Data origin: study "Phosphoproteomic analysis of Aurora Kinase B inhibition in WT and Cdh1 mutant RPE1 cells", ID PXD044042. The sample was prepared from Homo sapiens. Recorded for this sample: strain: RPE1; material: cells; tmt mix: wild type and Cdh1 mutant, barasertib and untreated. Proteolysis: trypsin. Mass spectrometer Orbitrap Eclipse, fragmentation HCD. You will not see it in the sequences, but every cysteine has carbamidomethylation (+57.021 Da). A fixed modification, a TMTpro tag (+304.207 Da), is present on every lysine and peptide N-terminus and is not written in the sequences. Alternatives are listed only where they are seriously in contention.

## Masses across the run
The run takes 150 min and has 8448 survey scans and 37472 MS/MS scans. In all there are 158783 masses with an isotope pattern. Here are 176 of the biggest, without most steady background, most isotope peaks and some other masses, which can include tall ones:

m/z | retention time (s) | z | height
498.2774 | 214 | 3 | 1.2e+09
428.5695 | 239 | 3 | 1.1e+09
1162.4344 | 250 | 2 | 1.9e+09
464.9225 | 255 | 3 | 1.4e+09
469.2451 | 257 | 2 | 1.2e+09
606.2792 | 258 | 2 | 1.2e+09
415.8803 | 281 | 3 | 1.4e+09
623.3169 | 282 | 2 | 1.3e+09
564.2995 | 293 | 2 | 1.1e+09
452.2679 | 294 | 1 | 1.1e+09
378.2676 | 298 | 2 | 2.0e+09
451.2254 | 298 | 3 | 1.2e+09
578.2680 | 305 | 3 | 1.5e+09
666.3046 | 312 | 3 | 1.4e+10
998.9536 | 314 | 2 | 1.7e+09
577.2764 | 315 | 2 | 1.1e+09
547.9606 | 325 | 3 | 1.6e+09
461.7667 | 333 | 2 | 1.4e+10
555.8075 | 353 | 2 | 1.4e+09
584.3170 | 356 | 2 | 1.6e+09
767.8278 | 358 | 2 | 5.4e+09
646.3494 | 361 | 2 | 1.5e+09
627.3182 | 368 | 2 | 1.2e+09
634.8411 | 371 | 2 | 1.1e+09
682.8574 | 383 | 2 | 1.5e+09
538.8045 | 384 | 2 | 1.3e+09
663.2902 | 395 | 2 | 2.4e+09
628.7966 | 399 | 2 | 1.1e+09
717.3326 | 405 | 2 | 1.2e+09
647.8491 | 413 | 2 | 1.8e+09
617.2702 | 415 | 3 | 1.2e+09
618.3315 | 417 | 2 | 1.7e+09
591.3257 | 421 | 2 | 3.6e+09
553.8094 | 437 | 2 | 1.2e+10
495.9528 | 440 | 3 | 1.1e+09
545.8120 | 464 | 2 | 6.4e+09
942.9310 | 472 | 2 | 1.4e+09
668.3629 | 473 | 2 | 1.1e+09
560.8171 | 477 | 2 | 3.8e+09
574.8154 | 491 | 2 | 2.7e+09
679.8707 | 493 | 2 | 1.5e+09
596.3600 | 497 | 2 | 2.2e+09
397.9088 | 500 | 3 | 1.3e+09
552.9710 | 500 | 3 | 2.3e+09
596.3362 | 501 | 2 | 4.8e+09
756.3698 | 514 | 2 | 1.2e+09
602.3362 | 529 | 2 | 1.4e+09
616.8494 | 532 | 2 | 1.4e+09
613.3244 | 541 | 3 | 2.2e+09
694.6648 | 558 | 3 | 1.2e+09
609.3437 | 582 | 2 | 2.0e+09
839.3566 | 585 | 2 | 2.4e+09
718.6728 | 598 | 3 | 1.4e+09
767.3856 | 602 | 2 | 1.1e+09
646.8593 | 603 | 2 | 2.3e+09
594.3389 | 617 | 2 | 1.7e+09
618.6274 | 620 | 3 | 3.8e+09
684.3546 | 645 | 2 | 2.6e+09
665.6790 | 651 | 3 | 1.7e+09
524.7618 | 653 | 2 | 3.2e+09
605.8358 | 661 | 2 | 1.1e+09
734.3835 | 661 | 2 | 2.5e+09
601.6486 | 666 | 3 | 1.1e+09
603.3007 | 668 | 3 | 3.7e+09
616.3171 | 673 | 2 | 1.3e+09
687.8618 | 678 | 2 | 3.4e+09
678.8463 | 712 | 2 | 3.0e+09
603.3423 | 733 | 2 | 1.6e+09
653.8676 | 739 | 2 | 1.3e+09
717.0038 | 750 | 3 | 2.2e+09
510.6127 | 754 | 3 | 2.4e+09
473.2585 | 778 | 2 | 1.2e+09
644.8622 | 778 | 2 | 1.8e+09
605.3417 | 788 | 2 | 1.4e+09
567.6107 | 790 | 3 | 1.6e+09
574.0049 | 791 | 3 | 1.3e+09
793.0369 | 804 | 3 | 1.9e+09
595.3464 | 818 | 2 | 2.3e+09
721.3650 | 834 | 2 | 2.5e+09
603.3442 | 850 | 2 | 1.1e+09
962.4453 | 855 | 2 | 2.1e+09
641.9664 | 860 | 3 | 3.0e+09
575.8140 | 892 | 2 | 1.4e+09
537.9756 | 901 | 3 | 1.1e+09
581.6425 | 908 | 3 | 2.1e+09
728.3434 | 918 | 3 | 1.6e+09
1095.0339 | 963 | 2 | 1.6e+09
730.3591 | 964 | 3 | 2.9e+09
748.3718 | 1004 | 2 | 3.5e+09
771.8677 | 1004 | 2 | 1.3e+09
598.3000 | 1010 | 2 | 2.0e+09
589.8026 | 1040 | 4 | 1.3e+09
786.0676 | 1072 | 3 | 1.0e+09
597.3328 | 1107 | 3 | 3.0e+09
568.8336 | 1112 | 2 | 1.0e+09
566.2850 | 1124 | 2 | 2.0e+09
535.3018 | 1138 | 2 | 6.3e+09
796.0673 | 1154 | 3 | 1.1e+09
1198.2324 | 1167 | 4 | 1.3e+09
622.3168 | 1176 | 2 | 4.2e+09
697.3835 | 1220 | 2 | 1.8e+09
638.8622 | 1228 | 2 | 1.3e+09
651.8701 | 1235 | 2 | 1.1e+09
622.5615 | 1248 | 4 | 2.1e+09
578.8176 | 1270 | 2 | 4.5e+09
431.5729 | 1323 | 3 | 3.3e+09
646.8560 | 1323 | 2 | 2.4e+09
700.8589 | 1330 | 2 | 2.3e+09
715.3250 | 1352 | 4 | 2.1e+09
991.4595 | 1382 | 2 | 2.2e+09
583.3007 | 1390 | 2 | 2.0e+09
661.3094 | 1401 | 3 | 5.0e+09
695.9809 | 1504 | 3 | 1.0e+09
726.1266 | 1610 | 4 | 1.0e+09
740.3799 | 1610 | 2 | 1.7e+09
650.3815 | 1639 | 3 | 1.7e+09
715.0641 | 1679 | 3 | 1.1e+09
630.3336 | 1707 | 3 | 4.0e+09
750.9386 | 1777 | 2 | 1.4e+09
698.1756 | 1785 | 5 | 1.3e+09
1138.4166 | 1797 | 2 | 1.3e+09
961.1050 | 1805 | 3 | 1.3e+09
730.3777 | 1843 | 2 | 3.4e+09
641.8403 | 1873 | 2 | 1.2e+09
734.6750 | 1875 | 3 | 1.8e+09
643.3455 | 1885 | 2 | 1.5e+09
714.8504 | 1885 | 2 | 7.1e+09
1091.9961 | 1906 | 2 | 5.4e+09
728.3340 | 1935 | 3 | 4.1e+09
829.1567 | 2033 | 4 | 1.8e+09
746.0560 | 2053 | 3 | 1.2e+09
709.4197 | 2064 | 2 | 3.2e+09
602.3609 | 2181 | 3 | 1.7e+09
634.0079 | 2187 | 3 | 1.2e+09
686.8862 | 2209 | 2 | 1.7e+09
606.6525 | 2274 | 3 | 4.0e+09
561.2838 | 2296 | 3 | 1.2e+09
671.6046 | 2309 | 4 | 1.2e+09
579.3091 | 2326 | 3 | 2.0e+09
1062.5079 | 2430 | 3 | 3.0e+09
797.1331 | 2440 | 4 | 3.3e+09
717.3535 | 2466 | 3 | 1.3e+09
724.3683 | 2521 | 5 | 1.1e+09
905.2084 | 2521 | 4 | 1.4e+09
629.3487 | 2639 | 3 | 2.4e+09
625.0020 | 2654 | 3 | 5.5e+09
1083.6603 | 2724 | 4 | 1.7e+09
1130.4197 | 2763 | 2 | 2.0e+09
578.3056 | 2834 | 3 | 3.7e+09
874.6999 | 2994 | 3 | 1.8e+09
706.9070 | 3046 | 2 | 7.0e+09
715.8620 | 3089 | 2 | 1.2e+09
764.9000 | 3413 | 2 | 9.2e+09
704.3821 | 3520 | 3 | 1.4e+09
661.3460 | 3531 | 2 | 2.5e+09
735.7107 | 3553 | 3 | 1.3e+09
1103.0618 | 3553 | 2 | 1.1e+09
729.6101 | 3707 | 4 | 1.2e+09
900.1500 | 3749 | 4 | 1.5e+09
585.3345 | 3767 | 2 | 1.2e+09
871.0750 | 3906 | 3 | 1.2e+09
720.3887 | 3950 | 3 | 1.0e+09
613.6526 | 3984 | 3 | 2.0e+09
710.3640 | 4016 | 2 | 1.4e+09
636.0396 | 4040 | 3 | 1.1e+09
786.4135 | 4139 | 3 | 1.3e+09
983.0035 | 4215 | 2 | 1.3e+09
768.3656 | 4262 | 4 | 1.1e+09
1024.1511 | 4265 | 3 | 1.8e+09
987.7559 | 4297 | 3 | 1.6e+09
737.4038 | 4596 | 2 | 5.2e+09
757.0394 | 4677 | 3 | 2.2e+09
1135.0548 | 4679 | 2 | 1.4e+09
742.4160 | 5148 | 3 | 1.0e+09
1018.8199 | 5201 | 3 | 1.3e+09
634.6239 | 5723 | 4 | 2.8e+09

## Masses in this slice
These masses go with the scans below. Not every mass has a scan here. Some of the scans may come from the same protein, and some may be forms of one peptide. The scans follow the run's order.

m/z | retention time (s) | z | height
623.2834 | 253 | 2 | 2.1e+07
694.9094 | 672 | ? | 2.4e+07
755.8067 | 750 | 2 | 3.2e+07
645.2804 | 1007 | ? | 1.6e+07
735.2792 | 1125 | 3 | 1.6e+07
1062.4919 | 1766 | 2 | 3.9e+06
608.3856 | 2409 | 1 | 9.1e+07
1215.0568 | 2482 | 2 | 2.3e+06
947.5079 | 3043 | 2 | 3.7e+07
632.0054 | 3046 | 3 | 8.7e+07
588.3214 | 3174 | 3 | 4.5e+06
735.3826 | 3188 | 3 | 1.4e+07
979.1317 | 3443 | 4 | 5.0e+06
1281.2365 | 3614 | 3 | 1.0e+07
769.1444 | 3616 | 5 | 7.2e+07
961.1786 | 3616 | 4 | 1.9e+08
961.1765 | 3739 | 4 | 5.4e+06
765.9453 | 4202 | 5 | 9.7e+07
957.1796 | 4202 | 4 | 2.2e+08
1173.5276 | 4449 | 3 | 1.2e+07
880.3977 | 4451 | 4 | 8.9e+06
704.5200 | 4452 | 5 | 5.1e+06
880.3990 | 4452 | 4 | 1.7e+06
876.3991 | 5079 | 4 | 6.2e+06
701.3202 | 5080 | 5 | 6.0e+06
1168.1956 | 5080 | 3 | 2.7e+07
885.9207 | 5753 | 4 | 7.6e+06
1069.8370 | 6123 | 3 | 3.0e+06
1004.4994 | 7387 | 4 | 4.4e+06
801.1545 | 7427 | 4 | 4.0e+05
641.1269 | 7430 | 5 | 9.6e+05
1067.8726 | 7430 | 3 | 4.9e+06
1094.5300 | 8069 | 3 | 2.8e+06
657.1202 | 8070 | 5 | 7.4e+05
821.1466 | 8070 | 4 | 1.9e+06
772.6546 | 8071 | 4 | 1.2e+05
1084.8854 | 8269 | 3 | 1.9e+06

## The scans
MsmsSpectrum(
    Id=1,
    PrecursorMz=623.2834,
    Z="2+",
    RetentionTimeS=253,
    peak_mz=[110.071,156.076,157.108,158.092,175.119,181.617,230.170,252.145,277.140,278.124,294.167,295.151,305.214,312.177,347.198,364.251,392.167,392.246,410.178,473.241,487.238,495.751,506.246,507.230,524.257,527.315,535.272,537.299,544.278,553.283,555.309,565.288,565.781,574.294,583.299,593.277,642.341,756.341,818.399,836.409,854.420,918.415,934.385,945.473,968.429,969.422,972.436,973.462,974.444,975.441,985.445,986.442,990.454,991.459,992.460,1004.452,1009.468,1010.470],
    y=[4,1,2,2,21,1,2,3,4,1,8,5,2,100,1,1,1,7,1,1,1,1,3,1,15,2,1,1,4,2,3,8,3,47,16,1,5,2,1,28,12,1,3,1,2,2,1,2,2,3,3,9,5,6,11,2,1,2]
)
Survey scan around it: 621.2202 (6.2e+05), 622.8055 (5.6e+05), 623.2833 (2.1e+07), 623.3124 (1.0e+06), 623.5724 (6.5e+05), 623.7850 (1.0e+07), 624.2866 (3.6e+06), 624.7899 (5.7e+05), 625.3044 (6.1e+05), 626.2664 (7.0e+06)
Peptide call: SYS[Phospho]PDHR - 0.99
Peak assignments: [(175.119, "y(1) +R"), (312.177, "y(2) +H"), (524.257, "y(4) +PD"), (392.246, "b(1) +S"), (555.309, "b(2) +Y"), (934.385, "b(5) +S[Phospho]PD"), (157.108, "y(1)-18"), (158.092, "y(1)-17"), (294.167, "y(2)-18"), (295.151, "y(2)-17"), (410.178, "y(3)-17"), (506.246, "y(4)-18"), (507.230, "y(4)-17"), (593.277, "y(5)-98"), (756.341, "y(6)-98"), (537.299, "b(2)-18"), (836.409, "b(5)-98"), (973.462, "b(6)-98"), (487.238, "b(6)-98^2"), (364.251, "a(1)"), (527.315, "a(2)"), (574.294, "precursor-98^2"), (110.071, "Imm-H"), (305.214, "whole tag")]

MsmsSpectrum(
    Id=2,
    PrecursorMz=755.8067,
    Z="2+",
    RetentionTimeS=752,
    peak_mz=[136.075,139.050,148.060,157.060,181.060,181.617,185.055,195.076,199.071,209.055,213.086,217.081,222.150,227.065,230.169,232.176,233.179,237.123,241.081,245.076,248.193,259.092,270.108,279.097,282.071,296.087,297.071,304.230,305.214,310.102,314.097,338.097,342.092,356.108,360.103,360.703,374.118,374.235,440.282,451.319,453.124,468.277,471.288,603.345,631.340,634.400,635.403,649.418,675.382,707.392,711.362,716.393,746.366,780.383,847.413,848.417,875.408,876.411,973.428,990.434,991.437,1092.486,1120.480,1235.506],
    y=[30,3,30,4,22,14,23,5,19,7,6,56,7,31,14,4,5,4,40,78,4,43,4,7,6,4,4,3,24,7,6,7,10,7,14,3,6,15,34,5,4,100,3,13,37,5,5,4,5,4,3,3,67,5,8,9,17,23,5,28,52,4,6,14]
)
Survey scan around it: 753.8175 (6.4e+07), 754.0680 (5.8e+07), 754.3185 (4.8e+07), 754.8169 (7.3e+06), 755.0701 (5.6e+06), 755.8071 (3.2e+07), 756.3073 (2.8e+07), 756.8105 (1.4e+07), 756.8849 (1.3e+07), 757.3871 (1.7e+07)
Peptide call: YYDEDEDEE - 0.99
Peak assignments: [(148.060, "y(1) +E"), (468.277, "b(1) +Y"), (631.340, "b(2) +Y"), (746.366, "b(3) +D"), (875.408, "b(4) +E"), (990.434, "b(5) +D"), (259.092, "y(2)-18"), (374.118, "y(3)-18"), (440.282, "a(1)"), (603.345, "a(2)"), (847.413, "a(4)"), (342.092, "internal-DED-18"), (360.103, "internal-DED"), (136.075, "Imm-Y"), (305.214, "whole tag")]

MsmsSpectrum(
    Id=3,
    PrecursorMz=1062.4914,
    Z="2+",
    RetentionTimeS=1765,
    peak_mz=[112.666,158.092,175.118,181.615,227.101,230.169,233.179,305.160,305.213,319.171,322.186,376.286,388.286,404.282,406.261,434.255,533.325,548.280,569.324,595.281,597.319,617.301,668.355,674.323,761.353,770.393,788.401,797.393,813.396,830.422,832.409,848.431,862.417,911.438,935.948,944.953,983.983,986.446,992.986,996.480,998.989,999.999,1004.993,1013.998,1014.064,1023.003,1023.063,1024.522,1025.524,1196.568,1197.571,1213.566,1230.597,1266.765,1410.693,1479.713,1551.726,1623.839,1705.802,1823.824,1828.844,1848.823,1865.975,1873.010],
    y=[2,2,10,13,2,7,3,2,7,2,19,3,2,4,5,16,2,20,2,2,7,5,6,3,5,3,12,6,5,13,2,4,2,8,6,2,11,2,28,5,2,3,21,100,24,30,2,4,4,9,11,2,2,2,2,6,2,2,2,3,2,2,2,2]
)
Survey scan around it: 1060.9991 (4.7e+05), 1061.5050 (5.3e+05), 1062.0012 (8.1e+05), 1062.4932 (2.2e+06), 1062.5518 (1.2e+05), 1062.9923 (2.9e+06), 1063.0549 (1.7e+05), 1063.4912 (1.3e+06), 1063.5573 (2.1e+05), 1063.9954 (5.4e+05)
Peptide call: EYAENIGDGRS[Phospho]PEFR - 0.99
Peak assignments: [(175.118, "y(1) +R"), (322.186, "y(2) +F"), (548.280, "y(4) +PE"), (434.255, "b(1) +E"), (597.319, "b(2) +Y"), (668.355, "b(3) +A"), (797.393, "b(4) +E"), (911.438, "b(5) +N"), (1024.522, "b(6) +I"), (1196.568, "b(8) +GD"), (158.092, "y(1)-17"), (305.160, "y(2)-17"), (617.301, "y(5)-98"), (830.422, "y(7)-98"), (406.261, "a(1)"), (569.324, "a(2)"), (305.213, "whole tag"), (1025.524, "b(6) isotope"), (1197.571, "b(8) isotope")]

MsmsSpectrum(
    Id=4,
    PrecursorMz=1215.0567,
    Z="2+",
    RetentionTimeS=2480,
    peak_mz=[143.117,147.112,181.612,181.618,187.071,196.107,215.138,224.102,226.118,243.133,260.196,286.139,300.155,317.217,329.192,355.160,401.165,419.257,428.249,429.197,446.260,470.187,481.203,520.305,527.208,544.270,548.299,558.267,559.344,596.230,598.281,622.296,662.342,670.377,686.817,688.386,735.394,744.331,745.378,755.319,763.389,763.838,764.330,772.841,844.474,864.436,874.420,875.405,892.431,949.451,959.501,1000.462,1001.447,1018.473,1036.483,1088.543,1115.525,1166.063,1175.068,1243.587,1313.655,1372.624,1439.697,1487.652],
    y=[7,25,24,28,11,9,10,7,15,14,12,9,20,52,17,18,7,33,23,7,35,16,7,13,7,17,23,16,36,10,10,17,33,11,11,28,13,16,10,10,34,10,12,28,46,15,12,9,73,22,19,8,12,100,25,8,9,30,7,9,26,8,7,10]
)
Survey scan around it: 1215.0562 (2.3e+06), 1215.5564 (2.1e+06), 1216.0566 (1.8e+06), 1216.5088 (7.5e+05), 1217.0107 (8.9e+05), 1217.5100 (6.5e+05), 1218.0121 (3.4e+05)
Peptide call: no reliable match

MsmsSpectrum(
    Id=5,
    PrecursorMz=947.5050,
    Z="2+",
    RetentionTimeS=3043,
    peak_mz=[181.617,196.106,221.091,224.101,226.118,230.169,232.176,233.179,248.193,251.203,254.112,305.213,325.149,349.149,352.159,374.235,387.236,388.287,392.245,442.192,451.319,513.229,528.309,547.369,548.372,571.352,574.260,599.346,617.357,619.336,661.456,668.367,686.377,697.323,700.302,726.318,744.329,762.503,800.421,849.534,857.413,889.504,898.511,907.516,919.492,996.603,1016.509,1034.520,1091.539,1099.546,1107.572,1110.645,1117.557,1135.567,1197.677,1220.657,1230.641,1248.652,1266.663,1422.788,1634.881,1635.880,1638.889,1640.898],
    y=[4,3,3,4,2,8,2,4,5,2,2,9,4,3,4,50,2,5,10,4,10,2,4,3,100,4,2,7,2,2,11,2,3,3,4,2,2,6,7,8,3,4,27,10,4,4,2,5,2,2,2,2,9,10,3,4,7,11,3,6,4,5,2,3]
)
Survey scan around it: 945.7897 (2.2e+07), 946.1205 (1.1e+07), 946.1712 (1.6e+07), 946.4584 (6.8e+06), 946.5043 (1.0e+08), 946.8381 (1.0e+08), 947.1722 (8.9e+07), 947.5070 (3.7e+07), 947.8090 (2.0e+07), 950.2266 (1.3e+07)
Peptide call: S[Phospho]PGASNFSTLPK - 0.99
Peak assignments: [(451.319, "y(1) +K"), (548.372, "y(2) +P"), (661.456, "y(3) +L"), (762.503, "y(4) +T"), (849.534, "y(5) +S"), (996.603, "y(6) +F"), (1110.645, "y(7) +N"), (1197.677, "y(8) +S"), (599.346, "y(8)^2"), (1422.788, "y(11) +PGA"), (697.323, "b(4)"), (528.309, "b(3)-98"), (686.377, "b(5)-98"), (800.421, "b(6)-98"), (1034.520, "b(8)-98"), (1135.567, "b(9)-98"), (1248.652, "b(10)-98"), (898.511, "precursor-98^2"), (226.118, "internal-PGA"), (349.149, "internal-SNF"), (574.260, "internal-PGASNF"), (305.213, "whole tag")]

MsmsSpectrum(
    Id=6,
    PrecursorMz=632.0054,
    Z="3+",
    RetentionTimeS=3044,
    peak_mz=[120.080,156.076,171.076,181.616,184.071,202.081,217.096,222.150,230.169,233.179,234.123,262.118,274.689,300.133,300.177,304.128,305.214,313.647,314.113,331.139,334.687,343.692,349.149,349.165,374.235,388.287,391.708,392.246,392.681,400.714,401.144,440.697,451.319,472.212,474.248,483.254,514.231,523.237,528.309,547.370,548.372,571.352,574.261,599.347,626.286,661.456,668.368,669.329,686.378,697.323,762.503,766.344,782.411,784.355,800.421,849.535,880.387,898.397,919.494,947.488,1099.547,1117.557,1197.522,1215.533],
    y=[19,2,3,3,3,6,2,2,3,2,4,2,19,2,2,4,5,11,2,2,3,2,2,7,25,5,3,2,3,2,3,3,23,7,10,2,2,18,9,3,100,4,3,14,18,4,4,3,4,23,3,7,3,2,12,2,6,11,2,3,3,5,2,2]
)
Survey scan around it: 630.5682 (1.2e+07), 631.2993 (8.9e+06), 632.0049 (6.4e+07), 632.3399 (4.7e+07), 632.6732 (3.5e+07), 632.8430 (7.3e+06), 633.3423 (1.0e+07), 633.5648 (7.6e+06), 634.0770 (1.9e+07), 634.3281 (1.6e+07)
Same neutral mass as scan 5, in a different charge state and at about the same time. Recurring here: scan 5's b(4), y(1), y(2), y(3), y(4), y(5) and y(8)^2.
Peptide call: S[Phospho]PGASNFSTLPK - 0.99
Peak assignments: [(451.319, "y(1) +K"), (548.372, "y(2) +P"), (274.689, "y(2)^2"), (661.456, "y(3) +L"), (762.503, "y(4) +T"), (849.535, "y(5) +S"), (599.347, "y(8)^2 +SNF"), (472.212, "b(1) +S[Phospho]"), (626.286, "b(3) +PG"), (697.323, "b(4) +A"), (784.355, "b(5) +S"), (898.397, "b(6) +N"), (528.309, "b(3)-98"), (686.378, "b(5)-98"), (766.344, "b(5)-18"), (800.421, "b(6)-98"), (880.387, "b(6)-18"), (947.488, "b(7)-98"), (1215.533, "b(9)-18"), (669.329, "a(4)"), (184.071, "internal-SN-18"), (202.081, "internal-SN"), (234.123, "internal-NF-28"), (262.118, "internal-NF"), (331.139, "internal-SNF-18"), (349.149, "internal-SNF"), (574.261, "internal-PGASNF"), (120.080, "Imm-F"), (305.214, "whole tag")]

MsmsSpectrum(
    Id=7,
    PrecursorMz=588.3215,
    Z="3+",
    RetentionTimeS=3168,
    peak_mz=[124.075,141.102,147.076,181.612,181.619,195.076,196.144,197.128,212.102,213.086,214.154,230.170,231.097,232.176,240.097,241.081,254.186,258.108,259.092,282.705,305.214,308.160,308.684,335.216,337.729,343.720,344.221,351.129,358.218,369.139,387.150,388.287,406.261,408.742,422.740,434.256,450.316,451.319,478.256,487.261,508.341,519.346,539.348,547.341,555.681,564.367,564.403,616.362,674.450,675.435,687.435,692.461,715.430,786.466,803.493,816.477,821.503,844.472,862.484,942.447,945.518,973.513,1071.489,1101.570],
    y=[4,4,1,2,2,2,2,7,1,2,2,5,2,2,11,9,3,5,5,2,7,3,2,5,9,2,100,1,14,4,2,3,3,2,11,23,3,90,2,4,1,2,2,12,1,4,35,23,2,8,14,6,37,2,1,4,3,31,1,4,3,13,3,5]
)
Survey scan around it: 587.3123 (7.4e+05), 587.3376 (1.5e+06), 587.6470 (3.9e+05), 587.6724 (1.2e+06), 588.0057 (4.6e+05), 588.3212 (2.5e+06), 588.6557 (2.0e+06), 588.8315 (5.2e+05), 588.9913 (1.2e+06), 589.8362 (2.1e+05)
Peptide call: ELS[Phospho]VEEQIK - 0.99
Peak assignments: [(451.319, "y(1) +K"), (564.403, "y(2) +I"), (282.705, "y(2)^2"), (692.461, "y(3) +Q"), (821.503, "y(4) +E"), (434.256, "b(1) +E"), (547.341, "b(2) +L"), (942.447, "b(5) +S[Phospho]VE"), (1071.489, "b(6) +E"), (674.450, "y(3)-18"), (675.435, "y(3)-17"), (803.493, "y(4)-18"), (616.362, "b(3)-98"), (715.430, "b(4)-98"), (844.472, "b(5)-98"), (973.513, "b(6)-98"), (1101.570, "b(7)-98"), (406.261, "a(1)"), (519.346, "a(2)"), (231.097, "internal-EE-28"), (240.097, "internal-EQ-18"), (241.081, "internal-EE-18"), (258.108, "internal-EQ"), (259.092, "internal-EE"), (369.139, "internal-EEQ-18"), (387.150, "internal-EEQ"), (305.214, "whole tag")]

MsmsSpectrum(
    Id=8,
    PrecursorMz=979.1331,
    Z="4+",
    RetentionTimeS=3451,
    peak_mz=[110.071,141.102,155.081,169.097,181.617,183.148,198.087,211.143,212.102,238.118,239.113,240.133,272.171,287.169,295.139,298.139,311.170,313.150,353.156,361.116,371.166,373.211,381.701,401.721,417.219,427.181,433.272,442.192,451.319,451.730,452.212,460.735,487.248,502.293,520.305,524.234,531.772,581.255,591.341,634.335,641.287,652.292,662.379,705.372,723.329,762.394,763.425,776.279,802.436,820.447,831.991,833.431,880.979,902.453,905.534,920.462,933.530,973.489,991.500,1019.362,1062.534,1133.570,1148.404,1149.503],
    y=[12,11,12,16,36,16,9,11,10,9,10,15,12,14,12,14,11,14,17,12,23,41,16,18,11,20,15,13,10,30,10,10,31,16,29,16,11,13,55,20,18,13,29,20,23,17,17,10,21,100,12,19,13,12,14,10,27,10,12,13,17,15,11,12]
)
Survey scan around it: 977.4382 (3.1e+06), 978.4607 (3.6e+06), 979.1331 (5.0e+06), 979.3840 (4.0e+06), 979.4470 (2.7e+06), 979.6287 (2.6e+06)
Peptide call: GASAATGIPLES[Phospho]DEDS[Phospho]NDNDNDIENENCMHTN - 0.90
Peak assignments: [(371.166, "y(3) +HTN"), (776.279, "y(6) +NCM"), (1019.362, "y(8) +NE"), (1148.404, "y(9) +E"), (433.272, "b(2) +GA"), (520.305, "b(3) +S"), (591.341, "b(4) +A"), (662.379, "b(5) +A"), (763.425, "b(6) +T"), (820.447, "b(7) +G"), (933.530, "b(8) +I"), (353.156, "y(3)-18"), (502.293, "b(3)-18"), (802.436, "b(7)-18"), (905.534, "a(8)"), (110.071, "Imm-H")]

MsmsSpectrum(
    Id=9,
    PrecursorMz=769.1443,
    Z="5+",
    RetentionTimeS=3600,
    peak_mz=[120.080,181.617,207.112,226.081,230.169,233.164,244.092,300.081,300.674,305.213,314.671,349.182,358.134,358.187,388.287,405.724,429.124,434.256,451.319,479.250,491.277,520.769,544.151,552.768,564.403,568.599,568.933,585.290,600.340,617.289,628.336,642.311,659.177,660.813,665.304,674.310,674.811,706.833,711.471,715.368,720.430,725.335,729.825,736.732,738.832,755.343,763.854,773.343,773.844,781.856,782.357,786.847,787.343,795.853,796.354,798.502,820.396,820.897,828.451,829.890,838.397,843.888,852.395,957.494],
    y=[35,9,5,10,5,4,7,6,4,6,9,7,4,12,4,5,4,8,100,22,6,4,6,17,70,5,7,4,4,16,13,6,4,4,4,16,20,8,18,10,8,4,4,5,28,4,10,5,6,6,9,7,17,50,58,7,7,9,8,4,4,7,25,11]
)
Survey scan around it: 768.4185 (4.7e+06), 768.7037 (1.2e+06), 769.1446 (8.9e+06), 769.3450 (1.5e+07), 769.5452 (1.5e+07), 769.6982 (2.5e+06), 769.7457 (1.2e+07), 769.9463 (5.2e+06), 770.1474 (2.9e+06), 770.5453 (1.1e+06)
Peptide call: EGHSLEM[Oxidation]ENENLVENGADS[Phospho]DEDDNSFLK - 0.95
Peak assignments: [(451.319, "y(1) +K"), (564.403, "y(2) +L"), (711.471, "y(3) +F"), (798.502, "y(4) +S"), (434.256, "b(1) +E"), (491.277, "b(2) +G"), (628.336, "b(3) +H"), (314.671, "b(3)^2"), (715.368, "b(4) +S"), (358.187, "b(4)^2"), (828.451, "b(5) +L"), (957.494, "b(6) +E"), (479.250, "b(6)^2"), (552.768, "b(7)^2 +M[Oxidation]"), (617.289, "b(8)^2 +E"), (674.310, "b(9)^2 +N"), (738.832, "b(10)^2 +E"), (795.853, "b(11)^2 +N"), (852.395, "b(12)^2 +L"), (349.182, "b(4)-18^2"), (405.724, "b(5)-18^2"), (665.304, "b(9)-18^2"), (729.825, "b(10)-18^2"), (786.847, "b(11)-18^2"), (787.343, "b(11)-17^2"), (843.888, "b(12)-17^2"), (600.340, "a(3)"), (226.081, "internal-EN-18"), (244.092, "internal-EN"), (358.134, "internal-NEN"), (120.080, "Imm-F"), (305.213, "whole tag"), (674.811, "b(9)^2 isotope"), (796.354, "b(11)^2 isotope")]

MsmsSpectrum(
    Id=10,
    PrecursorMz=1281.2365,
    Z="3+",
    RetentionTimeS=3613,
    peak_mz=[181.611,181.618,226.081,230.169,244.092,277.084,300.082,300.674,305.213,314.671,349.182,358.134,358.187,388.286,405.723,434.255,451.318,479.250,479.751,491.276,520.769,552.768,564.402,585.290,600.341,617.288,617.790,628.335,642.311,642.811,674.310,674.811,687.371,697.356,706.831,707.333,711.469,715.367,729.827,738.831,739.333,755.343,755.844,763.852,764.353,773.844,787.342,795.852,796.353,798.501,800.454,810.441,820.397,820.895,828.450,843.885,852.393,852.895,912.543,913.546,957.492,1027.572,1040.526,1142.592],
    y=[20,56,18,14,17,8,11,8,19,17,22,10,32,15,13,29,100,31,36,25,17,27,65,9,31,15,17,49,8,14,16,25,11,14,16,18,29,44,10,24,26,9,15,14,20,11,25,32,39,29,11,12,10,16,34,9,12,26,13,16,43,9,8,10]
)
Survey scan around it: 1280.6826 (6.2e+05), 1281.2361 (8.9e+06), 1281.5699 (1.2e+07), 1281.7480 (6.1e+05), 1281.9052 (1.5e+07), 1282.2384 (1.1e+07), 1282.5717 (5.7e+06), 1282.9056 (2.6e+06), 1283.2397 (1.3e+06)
The same neutral mass as scan 9, at another charge and at about the same time. The peaks in common include scan 9's b(9)^2, b(10)^2, b(11)^2, b(12)^2, y(1), y(2), y(3) and y(4).
Peptide call: EGHSLEM[Oxidation]ENENLVENGADS[Phospho]DEDDNSFLK - 0.99
Peak assignments: [(451.318, "y(1) +K"), (564.402, "y(2) +L"), (711.469, "y(3) +F"), (798.501, "y(4) +S"), (912.543, "y(5) +N"), (1027.572, "y(6) +D"), (1142.592, "y(7) +D"), (434.255, "b(1) +E"), (491.276, "b(2) +G"), (628.335, "b(3) +H"), (314.671, "b(3)^2"), (715.367, "b(4) +S"), (358.187, "b(4)^2"), (828.450, "b(5) +L"), (957.492, "b(6) +E"), (479.250, "b(6)^2"), (552.768, "b(7)^2 +M[Oxidation]"), (617.288, "b(8)^2 +E"), (674.310, "b(9)^2 +N"), (738.831, "b(10)^2 +E"), (795.852, "b(11)^2 +N"), (852.393, "b(12)^2 +L"), (697.356, "b(4)-18"), (349.182, "b(4)-18^2"), (810.441, "b(5)-18"), (405.723, "b(5)-18^2"), (1040.526, "b(7)-64"), (729.827, "b(10)-18^2"), (787.342, "b(11)-17^2"), (843.885, "b(12)-17^2"), (600.341, "a(3)"), (687.371, "a(4)"), (800.454, "a(5)"), (226.081, "internal-EN-18"), (244.092, "internal-EN"), (277.084, "internal-EM[Oxidation]"), (358.134, "internal-NEN"), (305.213, "whole tag"), (479.751, "b(6)^2 isotope"), (617.790, "b(8)^2 isotope"), (674.811, "b(9)^2 isotope"), (739.333, "b(10)^2 isotope"), (796.353, "b(11)^2 isotope")]

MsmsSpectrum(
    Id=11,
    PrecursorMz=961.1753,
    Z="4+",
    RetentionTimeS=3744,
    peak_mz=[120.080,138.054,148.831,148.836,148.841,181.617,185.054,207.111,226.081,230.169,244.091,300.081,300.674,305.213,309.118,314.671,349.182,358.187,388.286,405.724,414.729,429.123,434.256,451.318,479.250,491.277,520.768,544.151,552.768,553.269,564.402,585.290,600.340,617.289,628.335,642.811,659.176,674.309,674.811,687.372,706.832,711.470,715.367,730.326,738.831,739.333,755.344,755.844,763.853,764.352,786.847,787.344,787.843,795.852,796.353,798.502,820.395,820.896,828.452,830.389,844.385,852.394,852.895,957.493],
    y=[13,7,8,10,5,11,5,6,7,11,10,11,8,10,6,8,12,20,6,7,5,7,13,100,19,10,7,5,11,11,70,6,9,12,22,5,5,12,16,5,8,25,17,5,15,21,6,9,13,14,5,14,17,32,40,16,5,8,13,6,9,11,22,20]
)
Same neutral mass as scan 9, in a different charge state, but 2 min later. The peaks in common include scan 9's b(9)^2, b(10)^2, b(11)^2, b(12)^2, y(1), y(2), y(3) and y(4).
Peptide call: EGHSLEM[Oxidation]ENENLVENGADS[Phospho]DEDDNSFLK - 0.95
Peak assignments: [(451.318, "y(1) +K"), (564.402, "y(2) +L"), (711.470, "y(3) +F"), (798.502, "y(4) +S"), (434.256, "b(1) +E"), (491.277, "b(2) +G"), (628.335, "b(3) +H"), (314.671, "b(3)^2"), (715.367, "b(4) +S"), (358.187, "b(4)^2"), (828.452, "b(5) +L"), (414.729, "b(5)^2"), (957.493, "b(6) +E"), (479.250, "b(6)^2"), (552.768, "b(7)^2 +M[Oxidation]"), (617.289, "b(8)^2 +E"), (674.309, "b(9)^2 +N"), (738.831, "b(10)^2 +E"), (795.852, "b(11)^2 +N"), (852.394, "b(12)^2 +L"), (349.182, "b(4)-18^2"), (405.724, "b(5)-18^2"), (786.847, "b(11)-18^2"), (787.344, "b(11)-17^2"), (600.340, "a(3)"), (687.372, "a(4)"), (226.081, "internal-EN-18"), (244.091, "internal-EN"), (120.080, "Imm-F"), (305.213, "whole tag"), (553.269, "b(7)^2 isotope"), (674.811, "b(9)^2 isotope"), (739.333, "b(10)^2 isotope"), (787.843, "b(11)-17^2 isotope"), (796.353, "b(11)^2 isotope"), (852.895, "b(12)^2 isotope")]

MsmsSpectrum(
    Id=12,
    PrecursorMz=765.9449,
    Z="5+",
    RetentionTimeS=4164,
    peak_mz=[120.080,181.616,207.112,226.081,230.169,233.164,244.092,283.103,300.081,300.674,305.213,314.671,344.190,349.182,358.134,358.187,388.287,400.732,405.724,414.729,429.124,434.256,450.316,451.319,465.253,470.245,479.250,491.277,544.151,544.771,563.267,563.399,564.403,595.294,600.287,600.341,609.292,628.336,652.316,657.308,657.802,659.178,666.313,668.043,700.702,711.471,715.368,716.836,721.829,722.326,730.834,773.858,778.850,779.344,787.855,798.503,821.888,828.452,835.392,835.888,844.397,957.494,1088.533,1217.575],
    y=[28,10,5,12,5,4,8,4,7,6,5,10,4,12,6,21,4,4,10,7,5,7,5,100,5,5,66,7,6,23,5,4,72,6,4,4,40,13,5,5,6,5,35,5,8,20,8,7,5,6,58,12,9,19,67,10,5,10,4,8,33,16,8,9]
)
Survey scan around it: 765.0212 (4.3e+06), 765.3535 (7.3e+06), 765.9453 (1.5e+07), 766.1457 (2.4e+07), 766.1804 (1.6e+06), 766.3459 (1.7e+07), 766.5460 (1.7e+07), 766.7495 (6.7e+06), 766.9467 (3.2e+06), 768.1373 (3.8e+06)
Relative to scan 11, this peptide measures about 15.98 Da lighter. The peaks in common include that scan's b(5), b(5)^2, b(6), b(6)^2, y(1), y(2), y(3) and y(4). Shifted by that mass, divided by the ion's charge: scan 11's b(7)^2 to 544.771, b(8)^2 to 609.292, b(9)^2 to 666.313, b(10)^2 to 730.834, b(11)^2 to 787.855.
Peptide call: EGHSLEMENENLVENGADS[Phospho]DEDDNSFLK - 0.95
Peak assignments: [(451.319, "y(1) +K"), (564.403, "y(2) +L"), (711.471, "y(3) +F"), (798.503, "y(4) +S"), (434.256, "b(1) +E"), (491.277, "b(2) +G"), (628.336, "b(3) +H"), (314.671, "b(3)^2"), (715.368, "b(4) +S"), (358.187, "b(4)^2"), (828.452, "b(5) +L"), (414.729, "b(5)^2"), (957.494, "b(6) +E"), (479.250, "b(6)^2"), (1088.533, "b(7) +M"), (544.771, "b(7)^2"), (1217.575, "b(8) +E"), (609.292, "b(8)^2"), (666.313, "b(9)^2 +N"), (730.834, "b(10)^2 +E"), (787.855, "b(11)^2 +N"), (844.397, "b(12)^2 +L"), (349.182, "b(4)-18^2"), (405.724, "b(5)-18^2"), (470.245, "b(6)-18^2"), (600.287, "b(8)-18^2"), (657.308, "b(9)-18^2"), (657.802, "b(9)-17^2"), (721.829, "b(10)-18^2"), (722.326, "b(10)-17^2"), (778.850, "b(11)-18^2"), (779.344, "b(11)-17^2"), (835.392, "b(12)-18^2"), (835.888, "b(12)-17^2"), (600.341, "a(3)"), (226.081, "internal-EN-18"), (244.092, "internal-EN"), (358.134, "internal-NEN"), (120.080, "Imm-F"), (305.213, "whole tag")]

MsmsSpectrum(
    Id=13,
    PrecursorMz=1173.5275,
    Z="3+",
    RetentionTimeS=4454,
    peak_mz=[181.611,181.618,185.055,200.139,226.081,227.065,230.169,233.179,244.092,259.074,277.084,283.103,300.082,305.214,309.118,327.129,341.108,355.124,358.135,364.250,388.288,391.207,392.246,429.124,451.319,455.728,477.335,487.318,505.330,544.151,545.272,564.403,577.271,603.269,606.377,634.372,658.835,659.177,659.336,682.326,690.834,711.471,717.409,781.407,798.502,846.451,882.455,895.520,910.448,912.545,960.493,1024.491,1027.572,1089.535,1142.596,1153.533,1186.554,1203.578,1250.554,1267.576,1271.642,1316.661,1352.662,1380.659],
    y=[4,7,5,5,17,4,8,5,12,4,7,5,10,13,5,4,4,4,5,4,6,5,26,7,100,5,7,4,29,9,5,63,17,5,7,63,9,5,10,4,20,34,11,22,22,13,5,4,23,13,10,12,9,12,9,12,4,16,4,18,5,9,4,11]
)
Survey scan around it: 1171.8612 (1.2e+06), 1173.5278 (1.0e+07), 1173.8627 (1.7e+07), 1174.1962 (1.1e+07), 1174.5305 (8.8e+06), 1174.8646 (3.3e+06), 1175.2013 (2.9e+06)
Against scan 11, this peptide measures about 323.11 Da lighter. Recurring here: that scan's y(1), y(2), y(3) and y(4). Shifted by that mass: that scan's b(4) to 392.246 (b(1) here), b(5) to 505.330 (b(2) here), b(6) to 634.372 (b(3) here).
Peptide call: SLEM[Oxidation]ENENLVENGADS[Phospho]DEDDNSFLK - 0.99
Peak assignments: [(451.319, "y(1) +K"), (564.403, "y(2) +L"), (711.471, "y(3) +F"), (798.502, "y(4) +S"), (912.545, "y(5) +N"), (1027.572, "y(6) +D"), (1142.596, "y(7) +D"), (1271.642, "y(8) +E"), (392.246, "b(1) +S"), (505.330, "b(2) +L"), (634.372, "b(3) +E"), (781.407, "b(4) +M[Oxidation]"), (910.448, "b(5) +E"), (1024.491, "b(6) +N"), (1153.533, "b(7) +E"), (1267.576, "b(8) +N"), (1380.659, "b(9) +L"), (895.520, "y(5)-17"), (487.318, "b(2)-18"), (717.409, "b(4)-64"), (846.451, "b(5)-64"), (960.493, "b(6)-64"), (1089.535, "b(7)-64"), (1203.578, "b(8)-64"), (1250.554, "b(8)-17"), (1316.661, "b(9)-64"), (364.250, "a(1)"), (477.335, "a(2)"), (606.377, "a(3)"), (882.455, "a(5)"), (1352.662, "a(9)"), (226.081, "internal-EN-18"), (244.092, "internal-EN"), (259.074, "internal-EM[Oxidation]-18"), (277.084, "internal-EM[Oxidation]"), (358.135, "internal-NEN"), (305.214, "whole tag")]

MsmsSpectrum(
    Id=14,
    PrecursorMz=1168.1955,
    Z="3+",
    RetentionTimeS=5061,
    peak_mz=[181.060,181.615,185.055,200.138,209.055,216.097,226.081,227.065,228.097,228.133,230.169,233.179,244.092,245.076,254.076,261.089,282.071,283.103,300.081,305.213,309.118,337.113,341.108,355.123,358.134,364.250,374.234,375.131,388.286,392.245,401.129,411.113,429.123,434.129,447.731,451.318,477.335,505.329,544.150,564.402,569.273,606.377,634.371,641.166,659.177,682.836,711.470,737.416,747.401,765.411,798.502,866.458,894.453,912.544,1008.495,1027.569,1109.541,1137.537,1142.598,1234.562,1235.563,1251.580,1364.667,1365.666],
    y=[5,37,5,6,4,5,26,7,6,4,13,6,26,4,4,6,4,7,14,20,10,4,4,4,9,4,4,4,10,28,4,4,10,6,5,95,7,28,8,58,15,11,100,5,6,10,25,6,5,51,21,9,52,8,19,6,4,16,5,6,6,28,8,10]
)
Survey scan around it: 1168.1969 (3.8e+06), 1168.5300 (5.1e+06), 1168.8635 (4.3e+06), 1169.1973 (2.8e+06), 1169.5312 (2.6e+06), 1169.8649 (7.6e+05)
Relative to scan 13, the neutral mass is about 16.00 Da lighter. Recurring here: scan 13's b(3), y(1), y(2), y(3), y(4), y(5), y(6) and y(7). Moved by the same mass: scan 13's b(4) to 765.411, b(5) to 894.453, b(6) to 1008.495, b(7) to 1137.537, b(8) to 1251.580.
Peptide call: SLEMENENLVENGADS[Phospho]DEDDNSFLK - 0.99
Peak assignments: [(451.318, "y(1) +K"), (564.402, "y(2) +L"), (711.470, "y(3) +F"), (798.502, "y(4) +S"), (912.544, "y(5) +N"), (1027.569, "y(6) +D"), (1142.598, "y(7) +D"), (392.245, "b(1) +S"), (505.329, "b(2) +L"), (634.371, "b(3) +E"), (765.411, "b(4) +M"), (894.453, "b(5) +E"), (1008.495, "b(6) +N"), (1137.537, "b(7) +E"), (1251.580, "b(8) +N"), (1364.667, "b(9) +L"), (747.401, "b(4)-18"), (1234.562, "b(8)-17"), (364.250, "a(1)"), (477.335, "a(2)"), (606.377, "a(3)"), (737.416, "a(4)"), (866.458, "a(5)"), (1109.541, "a(7)"), (200.138, "internal-NL-28"), (216.097, "internal-EN-28"), (226.081, "internal-EN-18"), (227.065, "internal-DE-18"), (228.133, "internal-NL"), (244.092, "internal-EN"), (245.076, "internal-DE"), (261.089, "internal-EM"), (358.134, "internal-NEN"), (375.131, "internal-MEN"), (305.213, "whole tag"), (1235.563, "b(8)-17 isotope"), (1365.666, "b(9) isotope")]

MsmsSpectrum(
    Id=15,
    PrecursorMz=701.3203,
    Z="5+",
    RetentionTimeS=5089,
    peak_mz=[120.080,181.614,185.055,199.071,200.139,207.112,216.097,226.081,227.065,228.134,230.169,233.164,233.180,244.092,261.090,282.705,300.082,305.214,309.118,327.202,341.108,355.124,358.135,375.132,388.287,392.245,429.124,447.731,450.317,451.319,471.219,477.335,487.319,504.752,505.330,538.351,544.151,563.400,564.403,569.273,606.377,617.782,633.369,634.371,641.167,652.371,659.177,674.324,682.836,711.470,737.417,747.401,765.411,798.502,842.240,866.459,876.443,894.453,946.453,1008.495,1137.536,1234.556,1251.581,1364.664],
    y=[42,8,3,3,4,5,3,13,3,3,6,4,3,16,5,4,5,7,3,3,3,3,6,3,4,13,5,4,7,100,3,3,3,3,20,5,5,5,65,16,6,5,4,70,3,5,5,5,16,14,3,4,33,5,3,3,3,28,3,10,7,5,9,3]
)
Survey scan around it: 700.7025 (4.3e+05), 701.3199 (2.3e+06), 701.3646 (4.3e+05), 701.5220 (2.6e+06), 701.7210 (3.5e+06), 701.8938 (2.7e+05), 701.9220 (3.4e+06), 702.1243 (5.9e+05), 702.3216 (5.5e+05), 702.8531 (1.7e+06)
The same neutral mass as scan 14, in a different charge state and at about the same time. Shared peaks include scan 14's b(6), b(7), b(8), b(9), y(1), y(2), y(3) and y(4).
Peptide call: SLEMENENLVENGADS[Phospho]DEDDNSFLK - 0.95
Peak assignments: [(451.319, "y(1) +K"), (564.403, "y(2) +L"), (282.705, "y(2)^2"), (711.470, "y(3) +F"), (798.502, "y(4) +S"), (392.245, "b(1) +S"), (505.330, "b(2) +L"), (634.371, "b(3) +E"), (765.411, "b(4) +M"), (894.453, "b(5) +E"), (1008.495, "b(6) +N"), (1137.536, "b(7) +E"), (1251.581, "b(8) +N"), (1364.664, "b(9) +L"), (487.319, "b(2)-18"), (747.401, "b(4)-18"), (876.443, "b(5)-18"), (1234.556, "b(8)-17"), (477.335, "a(2)"), (606.377, "a(3)"), (737.417, "a(4)"), (866.459, "a(5)"), (200.139, "internal-NL-28"), (216.097, "internal-EN-28"), (226.081, "internal-EN-18"), (228.134, "internal-NL"), (244.092, "internal-EN"), (261.090, "internal-EM"), (327.202, "internal-NLV"), (358.135, "internal-NEN"), (375.132, "internal-MEN"), (471.219, "internal-NENL"), (120.080, "Imm-F"), (305.214, "whole tag")]

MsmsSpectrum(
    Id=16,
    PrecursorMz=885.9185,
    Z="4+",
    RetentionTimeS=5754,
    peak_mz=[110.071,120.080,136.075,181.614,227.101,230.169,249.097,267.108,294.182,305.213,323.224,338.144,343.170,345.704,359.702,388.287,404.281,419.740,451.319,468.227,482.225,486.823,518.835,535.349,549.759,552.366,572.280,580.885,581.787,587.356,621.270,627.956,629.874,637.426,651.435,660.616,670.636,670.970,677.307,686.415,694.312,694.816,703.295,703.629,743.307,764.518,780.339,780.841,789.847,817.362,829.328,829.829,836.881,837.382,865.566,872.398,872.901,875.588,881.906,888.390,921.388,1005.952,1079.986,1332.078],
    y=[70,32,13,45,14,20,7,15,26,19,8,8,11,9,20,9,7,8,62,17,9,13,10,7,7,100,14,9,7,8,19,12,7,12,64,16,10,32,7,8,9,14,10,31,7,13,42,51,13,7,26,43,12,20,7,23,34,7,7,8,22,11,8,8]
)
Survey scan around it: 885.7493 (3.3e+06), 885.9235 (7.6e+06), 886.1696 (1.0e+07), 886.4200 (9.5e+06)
Peptide call: RGS[Phospho]MFYDEDGDLAHEFYEETIVTK - 0.99
Peak assignments: [(451.319, "y(1) +K"), (552.366, "y(2) +T"), (651.435, "y(3) +V"), (764.518, "y(4) +I"), (865.566, "y(5) +T"), (343.170, "b(3)^2 +RGS[Phospho]"), (482.225, "b(5)^2 +MF"), (621.270, "b(7)^2 +YD"), (743.307, "b(9)^2 +ED"), (829.328, "b(11)^2 +GD"), (921.388, "b(13)^2 +LA"), (703.295, "b(15)^3 +HE"), (587.356, "b(3)-98"), (294.182, "b(3)-98^2"), (359.702, "b(4)-98^2"), (572.280, "b(7)-98^2"), (694.312, "b(9)-98^2"), (780.339, "b(11)-98^2"), (836.881, "b(12)-98^2"), (872.398, "b(13)-98^2"), (249.097, "internal-HE-18"), (267.108, "internal-HE"), (338.144, "internal-AHE"), (110.071, "Imm-H"), (120.080, "Imm-F"), (136.075, "Imm-Y"), (305.213, "whole tag"), (694.816, "b(9)-98^2 isotope"), (780.841, "b(11)-98^2 isotope"), (829.829, "b(11)^2 isotope"), (837.382, "b(12)-98^2 isotope"), (872.901, "b(13)-98^2 isotope")]

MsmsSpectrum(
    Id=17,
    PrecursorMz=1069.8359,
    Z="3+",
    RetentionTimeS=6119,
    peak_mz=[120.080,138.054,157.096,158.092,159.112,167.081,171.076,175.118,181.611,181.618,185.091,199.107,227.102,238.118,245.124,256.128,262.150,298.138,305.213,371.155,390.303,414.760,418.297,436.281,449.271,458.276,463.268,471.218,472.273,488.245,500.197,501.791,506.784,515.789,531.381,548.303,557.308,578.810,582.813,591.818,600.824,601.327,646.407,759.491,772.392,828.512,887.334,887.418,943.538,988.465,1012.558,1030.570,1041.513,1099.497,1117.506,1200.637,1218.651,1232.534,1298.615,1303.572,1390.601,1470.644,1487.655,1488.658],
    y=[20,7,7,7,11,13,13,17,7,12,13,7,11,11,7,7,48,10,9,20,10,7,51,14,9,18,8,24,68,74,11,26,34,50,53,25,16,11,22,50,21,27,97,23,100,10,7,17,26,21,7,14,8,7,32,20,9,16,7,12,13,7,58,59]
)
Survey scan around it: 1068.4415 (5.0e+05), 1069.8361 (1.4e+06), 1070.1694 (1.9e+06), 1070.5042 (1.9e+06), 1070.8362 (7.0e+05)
Peptide call: LLDLS[Phospho]DSTSVASFPSADETDGNLPESR - 0.99
Peak assignments: [(175.118, "y(1) +R"), (262.150, "y(2) +S"), (488.245, "y(4) +PE"), (601.327, "y(5) +L"), (772.392, "y(7) +GN"), (887.418, "y(8) +D"), (988.465, "y(9) +T"), (1117.506, "y(10) +E"), (1232.534, "y(11) +D"), (1303.572, "y(12) +A"), (1390.601, "y(13) +S"), (1487.655, "y(14) +P"), (418.297, "b(1) +L"), (531.381, "b(2) +L"), (646.407, "b(3) +D"), (759.491, "b(4) +L"), (1041.513, "b(6) +S[Phospho]D"), (158.092, "y(1)-17"), (245.124, "y(2)-17"), (471.218, "y(4)-17"), (1099.497, "y(10)-18"), (828.512, "b(5)-98"), (943.538, "b(6)-98"), (1030.570, "b(7)-98"), (1218.651, "b(9)-98"), (1298.615, "b(9)-18"), (390.303, "a(1)"), (157.096, "internal-PS-28"), (167.081, "internal-PS-18"), (185.091, "internal-PS"), (199.107, "internal-PE-28"), (227.102, "internal-PE"), (238.118, "internal-PSA-18"), (256.128, "internal-PSA"), (371.155, "internal-PSAD"), (500.197, "internal-PSADE"), (120.080, "Imm-F"), (305.213, "whole tag"), (1488.658, "y(14) isotope")]

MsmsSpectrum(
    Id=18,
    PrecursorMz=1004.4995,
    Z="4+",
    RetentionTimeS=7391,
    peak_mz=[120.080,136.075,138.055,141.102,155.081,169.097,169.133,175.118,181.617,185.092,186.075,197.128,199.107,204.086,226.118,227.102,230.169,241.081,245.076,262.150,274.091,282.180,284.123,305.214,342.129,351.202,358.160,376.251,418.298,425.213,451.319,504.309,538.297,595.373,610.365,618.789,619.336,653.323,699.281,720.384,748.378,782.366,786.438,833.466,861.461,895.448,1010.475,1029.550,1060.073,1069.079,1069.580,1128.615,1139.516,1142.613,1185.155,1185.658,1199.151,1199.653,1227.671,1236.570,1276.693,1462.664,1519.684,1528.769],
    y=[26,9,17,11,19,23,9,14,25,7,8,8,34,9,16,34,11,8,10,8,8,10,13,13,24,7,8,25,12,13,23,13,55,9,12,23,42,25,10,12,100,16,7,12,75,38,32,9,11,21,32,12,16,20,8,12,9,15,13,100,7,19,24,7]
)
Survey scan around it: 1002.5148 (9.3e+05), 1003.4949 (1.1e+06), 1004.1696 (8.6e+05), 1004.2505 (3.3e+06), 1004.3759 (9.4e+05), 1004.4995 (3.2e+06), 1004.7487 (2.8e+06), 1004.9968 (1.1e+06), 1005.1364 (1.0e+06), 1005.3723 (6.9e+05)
Peptide call: unknown

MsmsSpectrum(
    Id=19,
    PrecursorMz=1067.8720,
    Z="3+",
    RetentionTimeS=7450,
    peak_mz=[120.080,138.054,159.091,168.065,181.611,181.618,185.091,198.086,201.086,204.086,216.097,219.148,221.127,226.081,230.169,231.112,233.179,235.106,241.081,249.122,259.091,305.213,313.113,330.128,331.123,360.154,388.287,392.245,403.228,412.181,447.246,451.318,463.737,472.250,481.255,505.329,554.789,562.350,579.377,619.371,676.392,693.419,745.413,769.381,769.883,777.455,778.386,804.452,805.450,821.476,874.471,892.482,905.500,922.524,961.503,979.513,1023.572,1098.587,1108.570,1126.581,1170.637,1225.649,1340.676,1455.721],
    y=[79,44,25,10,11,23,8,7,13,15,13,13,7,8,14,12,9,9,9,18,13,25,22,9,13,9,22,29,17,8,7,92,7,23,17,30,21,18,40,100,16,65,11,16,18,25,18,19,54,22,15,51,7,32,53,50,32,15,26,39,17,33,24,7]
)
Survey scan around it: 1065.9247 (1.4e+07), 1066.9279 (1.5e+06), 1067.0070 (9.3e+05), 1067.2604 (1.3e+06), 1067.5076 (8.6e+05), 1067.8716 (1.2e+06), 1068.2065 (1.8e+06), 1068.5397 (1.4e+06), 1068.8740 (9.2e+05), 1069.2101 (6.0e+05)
Peptide call: SLNWSSFVDNTFAEEFTTQNQK - 0.99
Peak assignments: [(451.318, "y(1) +K"), (579.377, "y(2) +Q"), (693.419, "y(3) +N"), (821.476, "y(4) +Q"), (922.524, "y(5) +T"), (1023.572, "y(6) +T"), (1170.637, "y(7) +F"), (392.245, "b(1) +S"), (505.329, "b(2) +L"), (619.371, "b(3) +N"), (805.450, "b(4) +W"), (892.482, "b(5) +S"), (979.513, "b(6) +S"), (1126.581, "b(7) +F"), (1225.649, "b(8) +V"), (1340.676, "b(9) +D"), (562.350, "y(2)-17"), (676.392, "y(3)-17"), (804.452, "y(4)-17"), (905.500, "y(5)-17"), (874.471, "b(5)-18"), (961.503, "b(6)-18"), (1108.570, "b(7)-18"), (777.455, "a(4)"), (1098.587, "a(7)"), (198.086, "internal-NT-18"), (201.086, "internal-AE"), (216.097, "internal-NT"), (221.127, "internal-TF-28"), (231.112, "internal-TF-18"), (235.106, "internal-SF"), (241.081, "internal-EE-18"), (249.122, "internal-TF"), (259.091, "internal-EE"), (313.113, "internal-DNT-18"), (330.128, "internal-AEE"), (331.123, "internal-DNT"), (120.080, "Imm-F"), (159.091, "Imm-W"), (305.213, "whole tag")]

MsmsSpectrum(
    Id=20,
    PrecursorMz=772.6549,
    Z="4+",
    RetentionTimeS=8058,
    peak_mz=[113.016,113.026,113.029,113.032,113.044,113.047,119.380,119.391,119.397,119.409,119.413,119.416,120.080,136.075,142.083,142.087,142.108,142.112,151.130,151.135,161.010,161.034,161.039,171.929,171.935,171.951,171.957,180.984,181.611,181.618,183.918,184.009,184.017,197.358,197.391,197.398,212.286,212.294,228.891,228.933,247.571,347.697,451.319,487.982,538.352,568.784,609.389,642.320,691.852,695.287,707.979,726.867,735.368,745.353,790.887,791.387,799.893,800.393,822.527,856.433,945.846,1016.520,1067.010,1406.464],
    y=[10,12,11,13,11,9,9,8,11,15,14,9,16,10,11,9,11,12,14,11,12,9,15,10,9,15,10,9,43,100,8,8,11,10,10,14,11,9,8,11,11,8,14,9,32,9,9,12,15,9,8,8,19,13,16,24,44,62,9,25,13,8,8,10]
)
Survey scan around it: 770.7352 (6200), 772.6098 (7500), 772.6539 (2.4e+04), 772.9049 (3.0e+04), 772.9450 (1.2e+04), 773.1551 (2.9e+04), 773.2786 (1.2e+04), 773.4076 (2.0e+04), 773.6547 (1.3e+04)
Peptide call: SREDCALFVSELYQELFSASK - 0.90
Peak assignments: [(451.319, "y(1) +K"), (538.352, "y(2) +S"), (609.389, "y(3) +A"), (568.784, "b(7)^2"), (642.320, "b(8)^2 +F"), (691.852, "b(9)^2 +V"), (735.368, "b(10)^2 +S"), (799.893, "b(11)^2 +E"), (856.433, "b(12)^2 +L"), (790.887, "b(11)-18^2"), (791.387, "b(11)-17^2"), (120.080, "Imm-F"), (136.075, "Imm-Y"), (800.393, "b(11)^2 isotope")]

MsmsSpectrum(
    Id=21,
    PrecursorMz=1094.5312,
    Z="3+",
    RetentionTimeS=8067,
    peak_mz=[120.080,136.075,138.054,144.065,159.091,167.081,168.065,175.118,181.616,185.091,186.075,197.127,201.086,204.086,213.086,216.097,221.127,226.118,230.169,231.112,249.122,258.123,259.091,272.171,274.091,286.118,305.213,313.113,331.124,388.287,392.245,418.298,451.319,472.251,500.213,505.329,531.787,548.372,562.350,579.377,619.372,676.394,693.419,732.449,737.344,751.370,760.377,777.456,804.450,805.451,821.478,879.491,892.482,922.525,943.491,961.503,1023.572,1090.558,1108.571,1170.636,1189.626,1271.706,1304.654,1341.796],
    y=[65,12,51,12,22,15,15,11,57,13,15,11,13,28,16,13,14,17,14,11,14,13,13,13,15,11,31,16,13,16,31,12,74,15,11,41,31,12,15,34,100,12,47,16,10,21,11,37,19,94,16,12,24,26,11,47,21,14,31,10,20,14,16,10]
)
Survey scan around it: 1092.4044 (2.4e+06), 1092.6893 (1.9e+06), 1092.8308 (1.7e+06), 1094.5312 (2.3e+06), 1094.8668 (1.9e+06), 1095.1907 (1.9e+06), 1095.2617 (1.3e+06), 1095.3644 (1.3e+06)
Against scan 19, this peptide measures about 79.98 Da heavier. The peaks in common include that scan's b(5), y(1), y(2), y(3), y(4), y(5), y(6) and y(7).
Peptide call: SLNWSS[Phospho]FVDNTFAEEFTTQNQK - 0.90; else SLNWSSFVDNT[Phospho]FAEEFTTQNQK - 0.05
Peak assignments for the leading candidate: [(451.319, "y(1) +K"), (579.377, "y(2) +Q"), (693.419, "y(3) +N"), (821.478, "y(4) +Q"), (922.525, "y(5) +T"), (1023.572, "y(6) +T"), (1170.636, "y(7) +F"), (392.245, "b(1) +S"), (505.329, "b(2) +L"), (619.372, "b(3) +N"), (805.451, "b(4) +W"), (892.482, "b(5) +S"), (562.350, "y(2)-17"), (676.394, "y(3)-17"), (804.450, "y(4)-17"), (961.503, "b(6)-98"), (1108.571, "b(7)-98"), (777.456, "a(4)"), (201.086, "internal-AE"), (216.097, "internal-NT"), (221.127, "internal-TF-28"), (231.112, "internal-TF-18"), (249.122, "internal-TF"), (259.091, "internal-EE"), (313.113, "internal-DNT-18"), (331.124, "internal-DNT"), (120.080, "Imm-F"), (159.091, "Imm-W"), (305.213, "whole tag")]

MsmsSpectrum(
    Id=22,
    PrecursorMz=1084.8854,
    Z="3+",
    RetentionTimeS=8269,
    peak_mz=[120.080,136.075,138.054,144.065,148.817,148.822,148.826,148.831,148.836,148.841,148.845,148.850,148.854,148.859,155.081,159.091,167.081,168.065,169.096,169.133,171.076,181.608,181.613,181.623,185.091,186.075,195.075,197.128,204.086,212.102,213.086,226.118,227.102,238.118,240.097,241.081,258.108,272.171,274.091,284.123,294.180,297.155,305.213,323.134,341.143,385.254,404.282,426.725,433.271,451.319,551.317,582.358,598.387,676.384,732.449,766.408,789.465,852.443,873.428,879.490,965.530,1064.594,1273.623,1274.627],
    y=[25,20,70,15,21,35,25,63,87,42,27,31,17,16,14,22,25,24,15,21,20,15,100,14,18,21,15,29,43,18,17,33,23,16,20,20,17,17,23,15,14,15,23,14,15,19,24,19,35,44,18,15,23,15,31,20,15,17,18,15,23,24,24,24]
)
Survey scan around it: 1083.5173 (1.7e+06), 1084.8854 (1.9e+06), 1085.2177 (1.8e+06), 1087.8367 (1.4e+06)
Peptide call: unassigned

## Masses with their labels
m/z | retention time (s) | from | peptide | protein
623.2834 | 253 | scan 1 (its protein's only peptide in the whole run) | SYS[Phospho]PDHR | ELOA (rests on one peptide)
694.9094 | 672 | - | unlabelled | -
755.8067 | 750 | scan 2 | YYDEDEDEE | LIMA1
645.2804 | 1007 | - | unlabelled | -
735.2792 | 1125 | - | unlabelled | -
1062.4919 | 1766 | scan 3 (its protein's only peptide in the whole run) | EYAENIGDGRS[Phospho]PEFR | CTNNBL1 (rests on one peptide)
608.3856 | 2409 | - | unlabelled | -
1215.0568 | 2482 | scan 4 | unlabelled | -
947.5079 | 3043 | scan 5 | S[Phospho]PGASNFSTLPK | USP15
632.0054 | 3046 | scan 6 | S[Phospho]PGASNFSTLPK | USP15
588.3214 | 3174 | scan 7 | ELS[Phospho]VEEQIK | LIMA1
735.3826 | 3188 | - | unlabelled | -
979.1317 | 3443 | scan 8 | GASAATGIPLES[Phospho]DEDS[Phospho]NDNDNDIENENCMHTN | USP15
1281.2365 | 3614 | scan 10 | EGHSLEM[Oxidation]ENENLVENGADS[Phospho]DEDDNSFLK | LIMA1
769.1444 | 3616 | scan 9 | EGHSLEM[Oxidation]ENENLVENGADS[Phospho]DEDDNSFLK | LIMA1
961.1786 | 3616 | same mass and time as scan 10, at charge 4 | EGHSLEM[Oxidation]ENENLVENGADS[Phospho]DEDDNSFLK | LIMA1
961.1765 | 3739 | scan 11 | EGHSLEM[Oxidation]ENENLVENGADS[Phospho]DEDDNSFLK | LIMA1
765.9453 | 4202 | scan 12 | EGHSLEMENENLVENGADS[Phospho]DEDDNSFLK | LIMA1
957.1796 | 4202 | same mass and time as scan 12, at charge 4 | EGHSLEMENENLVENGADS[Phospho]DEDDNSFLK | LIMA1
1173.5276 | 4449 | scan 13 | SLEM[Oxidation]ENENLVENGADS[Phospho]DEDDNSFLK | LIMA1
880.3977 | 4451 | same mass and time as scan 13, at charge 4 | SLEM[Oxidation]ENENLVENGADS[Phospho]DEDDNSFLK | LIMA1
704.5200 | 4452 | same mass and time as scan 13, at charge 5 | SLEM[Oxidation]ENENLVENGADS[Phospho]DEDDNSFLK | LIMA1
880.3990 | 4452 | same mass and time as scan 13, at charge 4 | SLEM[Oxidation]ENENLVENGADS[Phospho]DEDDNSFLK | LIMA1
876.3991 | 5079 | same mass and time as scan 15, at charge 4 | SLEMENENLVENGADS[Phospho]DEDDNSFLK | LIMA1
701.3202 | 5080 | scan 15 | SLEMENENLVENGADS[Phospho]DEDDNSFLK | LIMA1
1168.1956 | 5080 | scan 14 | SLEMENENLVENGADS[Phospho]DEDDNSFLK | LIMA1
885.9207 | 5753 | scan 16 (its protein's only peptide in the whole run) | RGS[Phospho]MFYDEDGDLAHEFYEETIVTK | TUSC2 (rests on one peptide)
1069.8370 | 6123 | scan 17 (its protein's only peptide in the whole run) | LLDLS[Phospho]DSTSVASFPSADETDGNLPESR | ROCK1 (rests on one peptide)
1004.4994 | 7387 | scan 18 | unlabelled | -
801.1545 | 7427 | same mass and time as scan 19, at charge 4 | SLNWSSFVDNTFAEEFTTQNQK | LIMA1
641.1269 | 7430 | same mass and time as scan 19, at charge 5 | SLNWSSFVDNTFAEEFTTQNQK | LIMA1
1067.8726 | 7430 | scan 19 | SLNWSSFVDNTFAEEFTTQNQK | LIMA1
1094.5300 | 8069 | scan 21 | SLNWSS[Phospho]FVDNTFAEEFTTQNQK (site uncertain) | LIMA1
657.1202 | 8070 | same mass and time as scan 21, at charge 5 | SLNWSS[Phospho]FVDNTFAEEFTTQNQK (site uncertain) | LIMA1
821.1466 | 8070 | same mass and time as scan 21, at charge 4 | SLNWSS[Phospho]FVDNTFAEEFTTQNQK (site uncertain) | LIMA1
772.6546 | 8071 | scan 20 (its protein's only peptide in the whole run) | SREDCALFVSELYQELFSASK | WLS (rests on one peptide)
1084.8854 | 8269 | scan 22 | unlabelled | -

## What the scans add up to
- Scans 2, 7, 9, 10, 11, 12, 13, 14, 15, 19 and 21: 5 peptides of LIM domain and actin-binding protein 1 (LIMA1, Q9UHB6). These scans cover residues 668-695, 704-725, 739-747 and 751-759 of its 759 residues.
- Scans 5, 6 and 8: 2 peptides of Ubiquitin carboxyl-terminal hydrolase 15 (USP15, Q9Y4E8). These scans cover residues 229-240 and 950-981 of its 981 residues.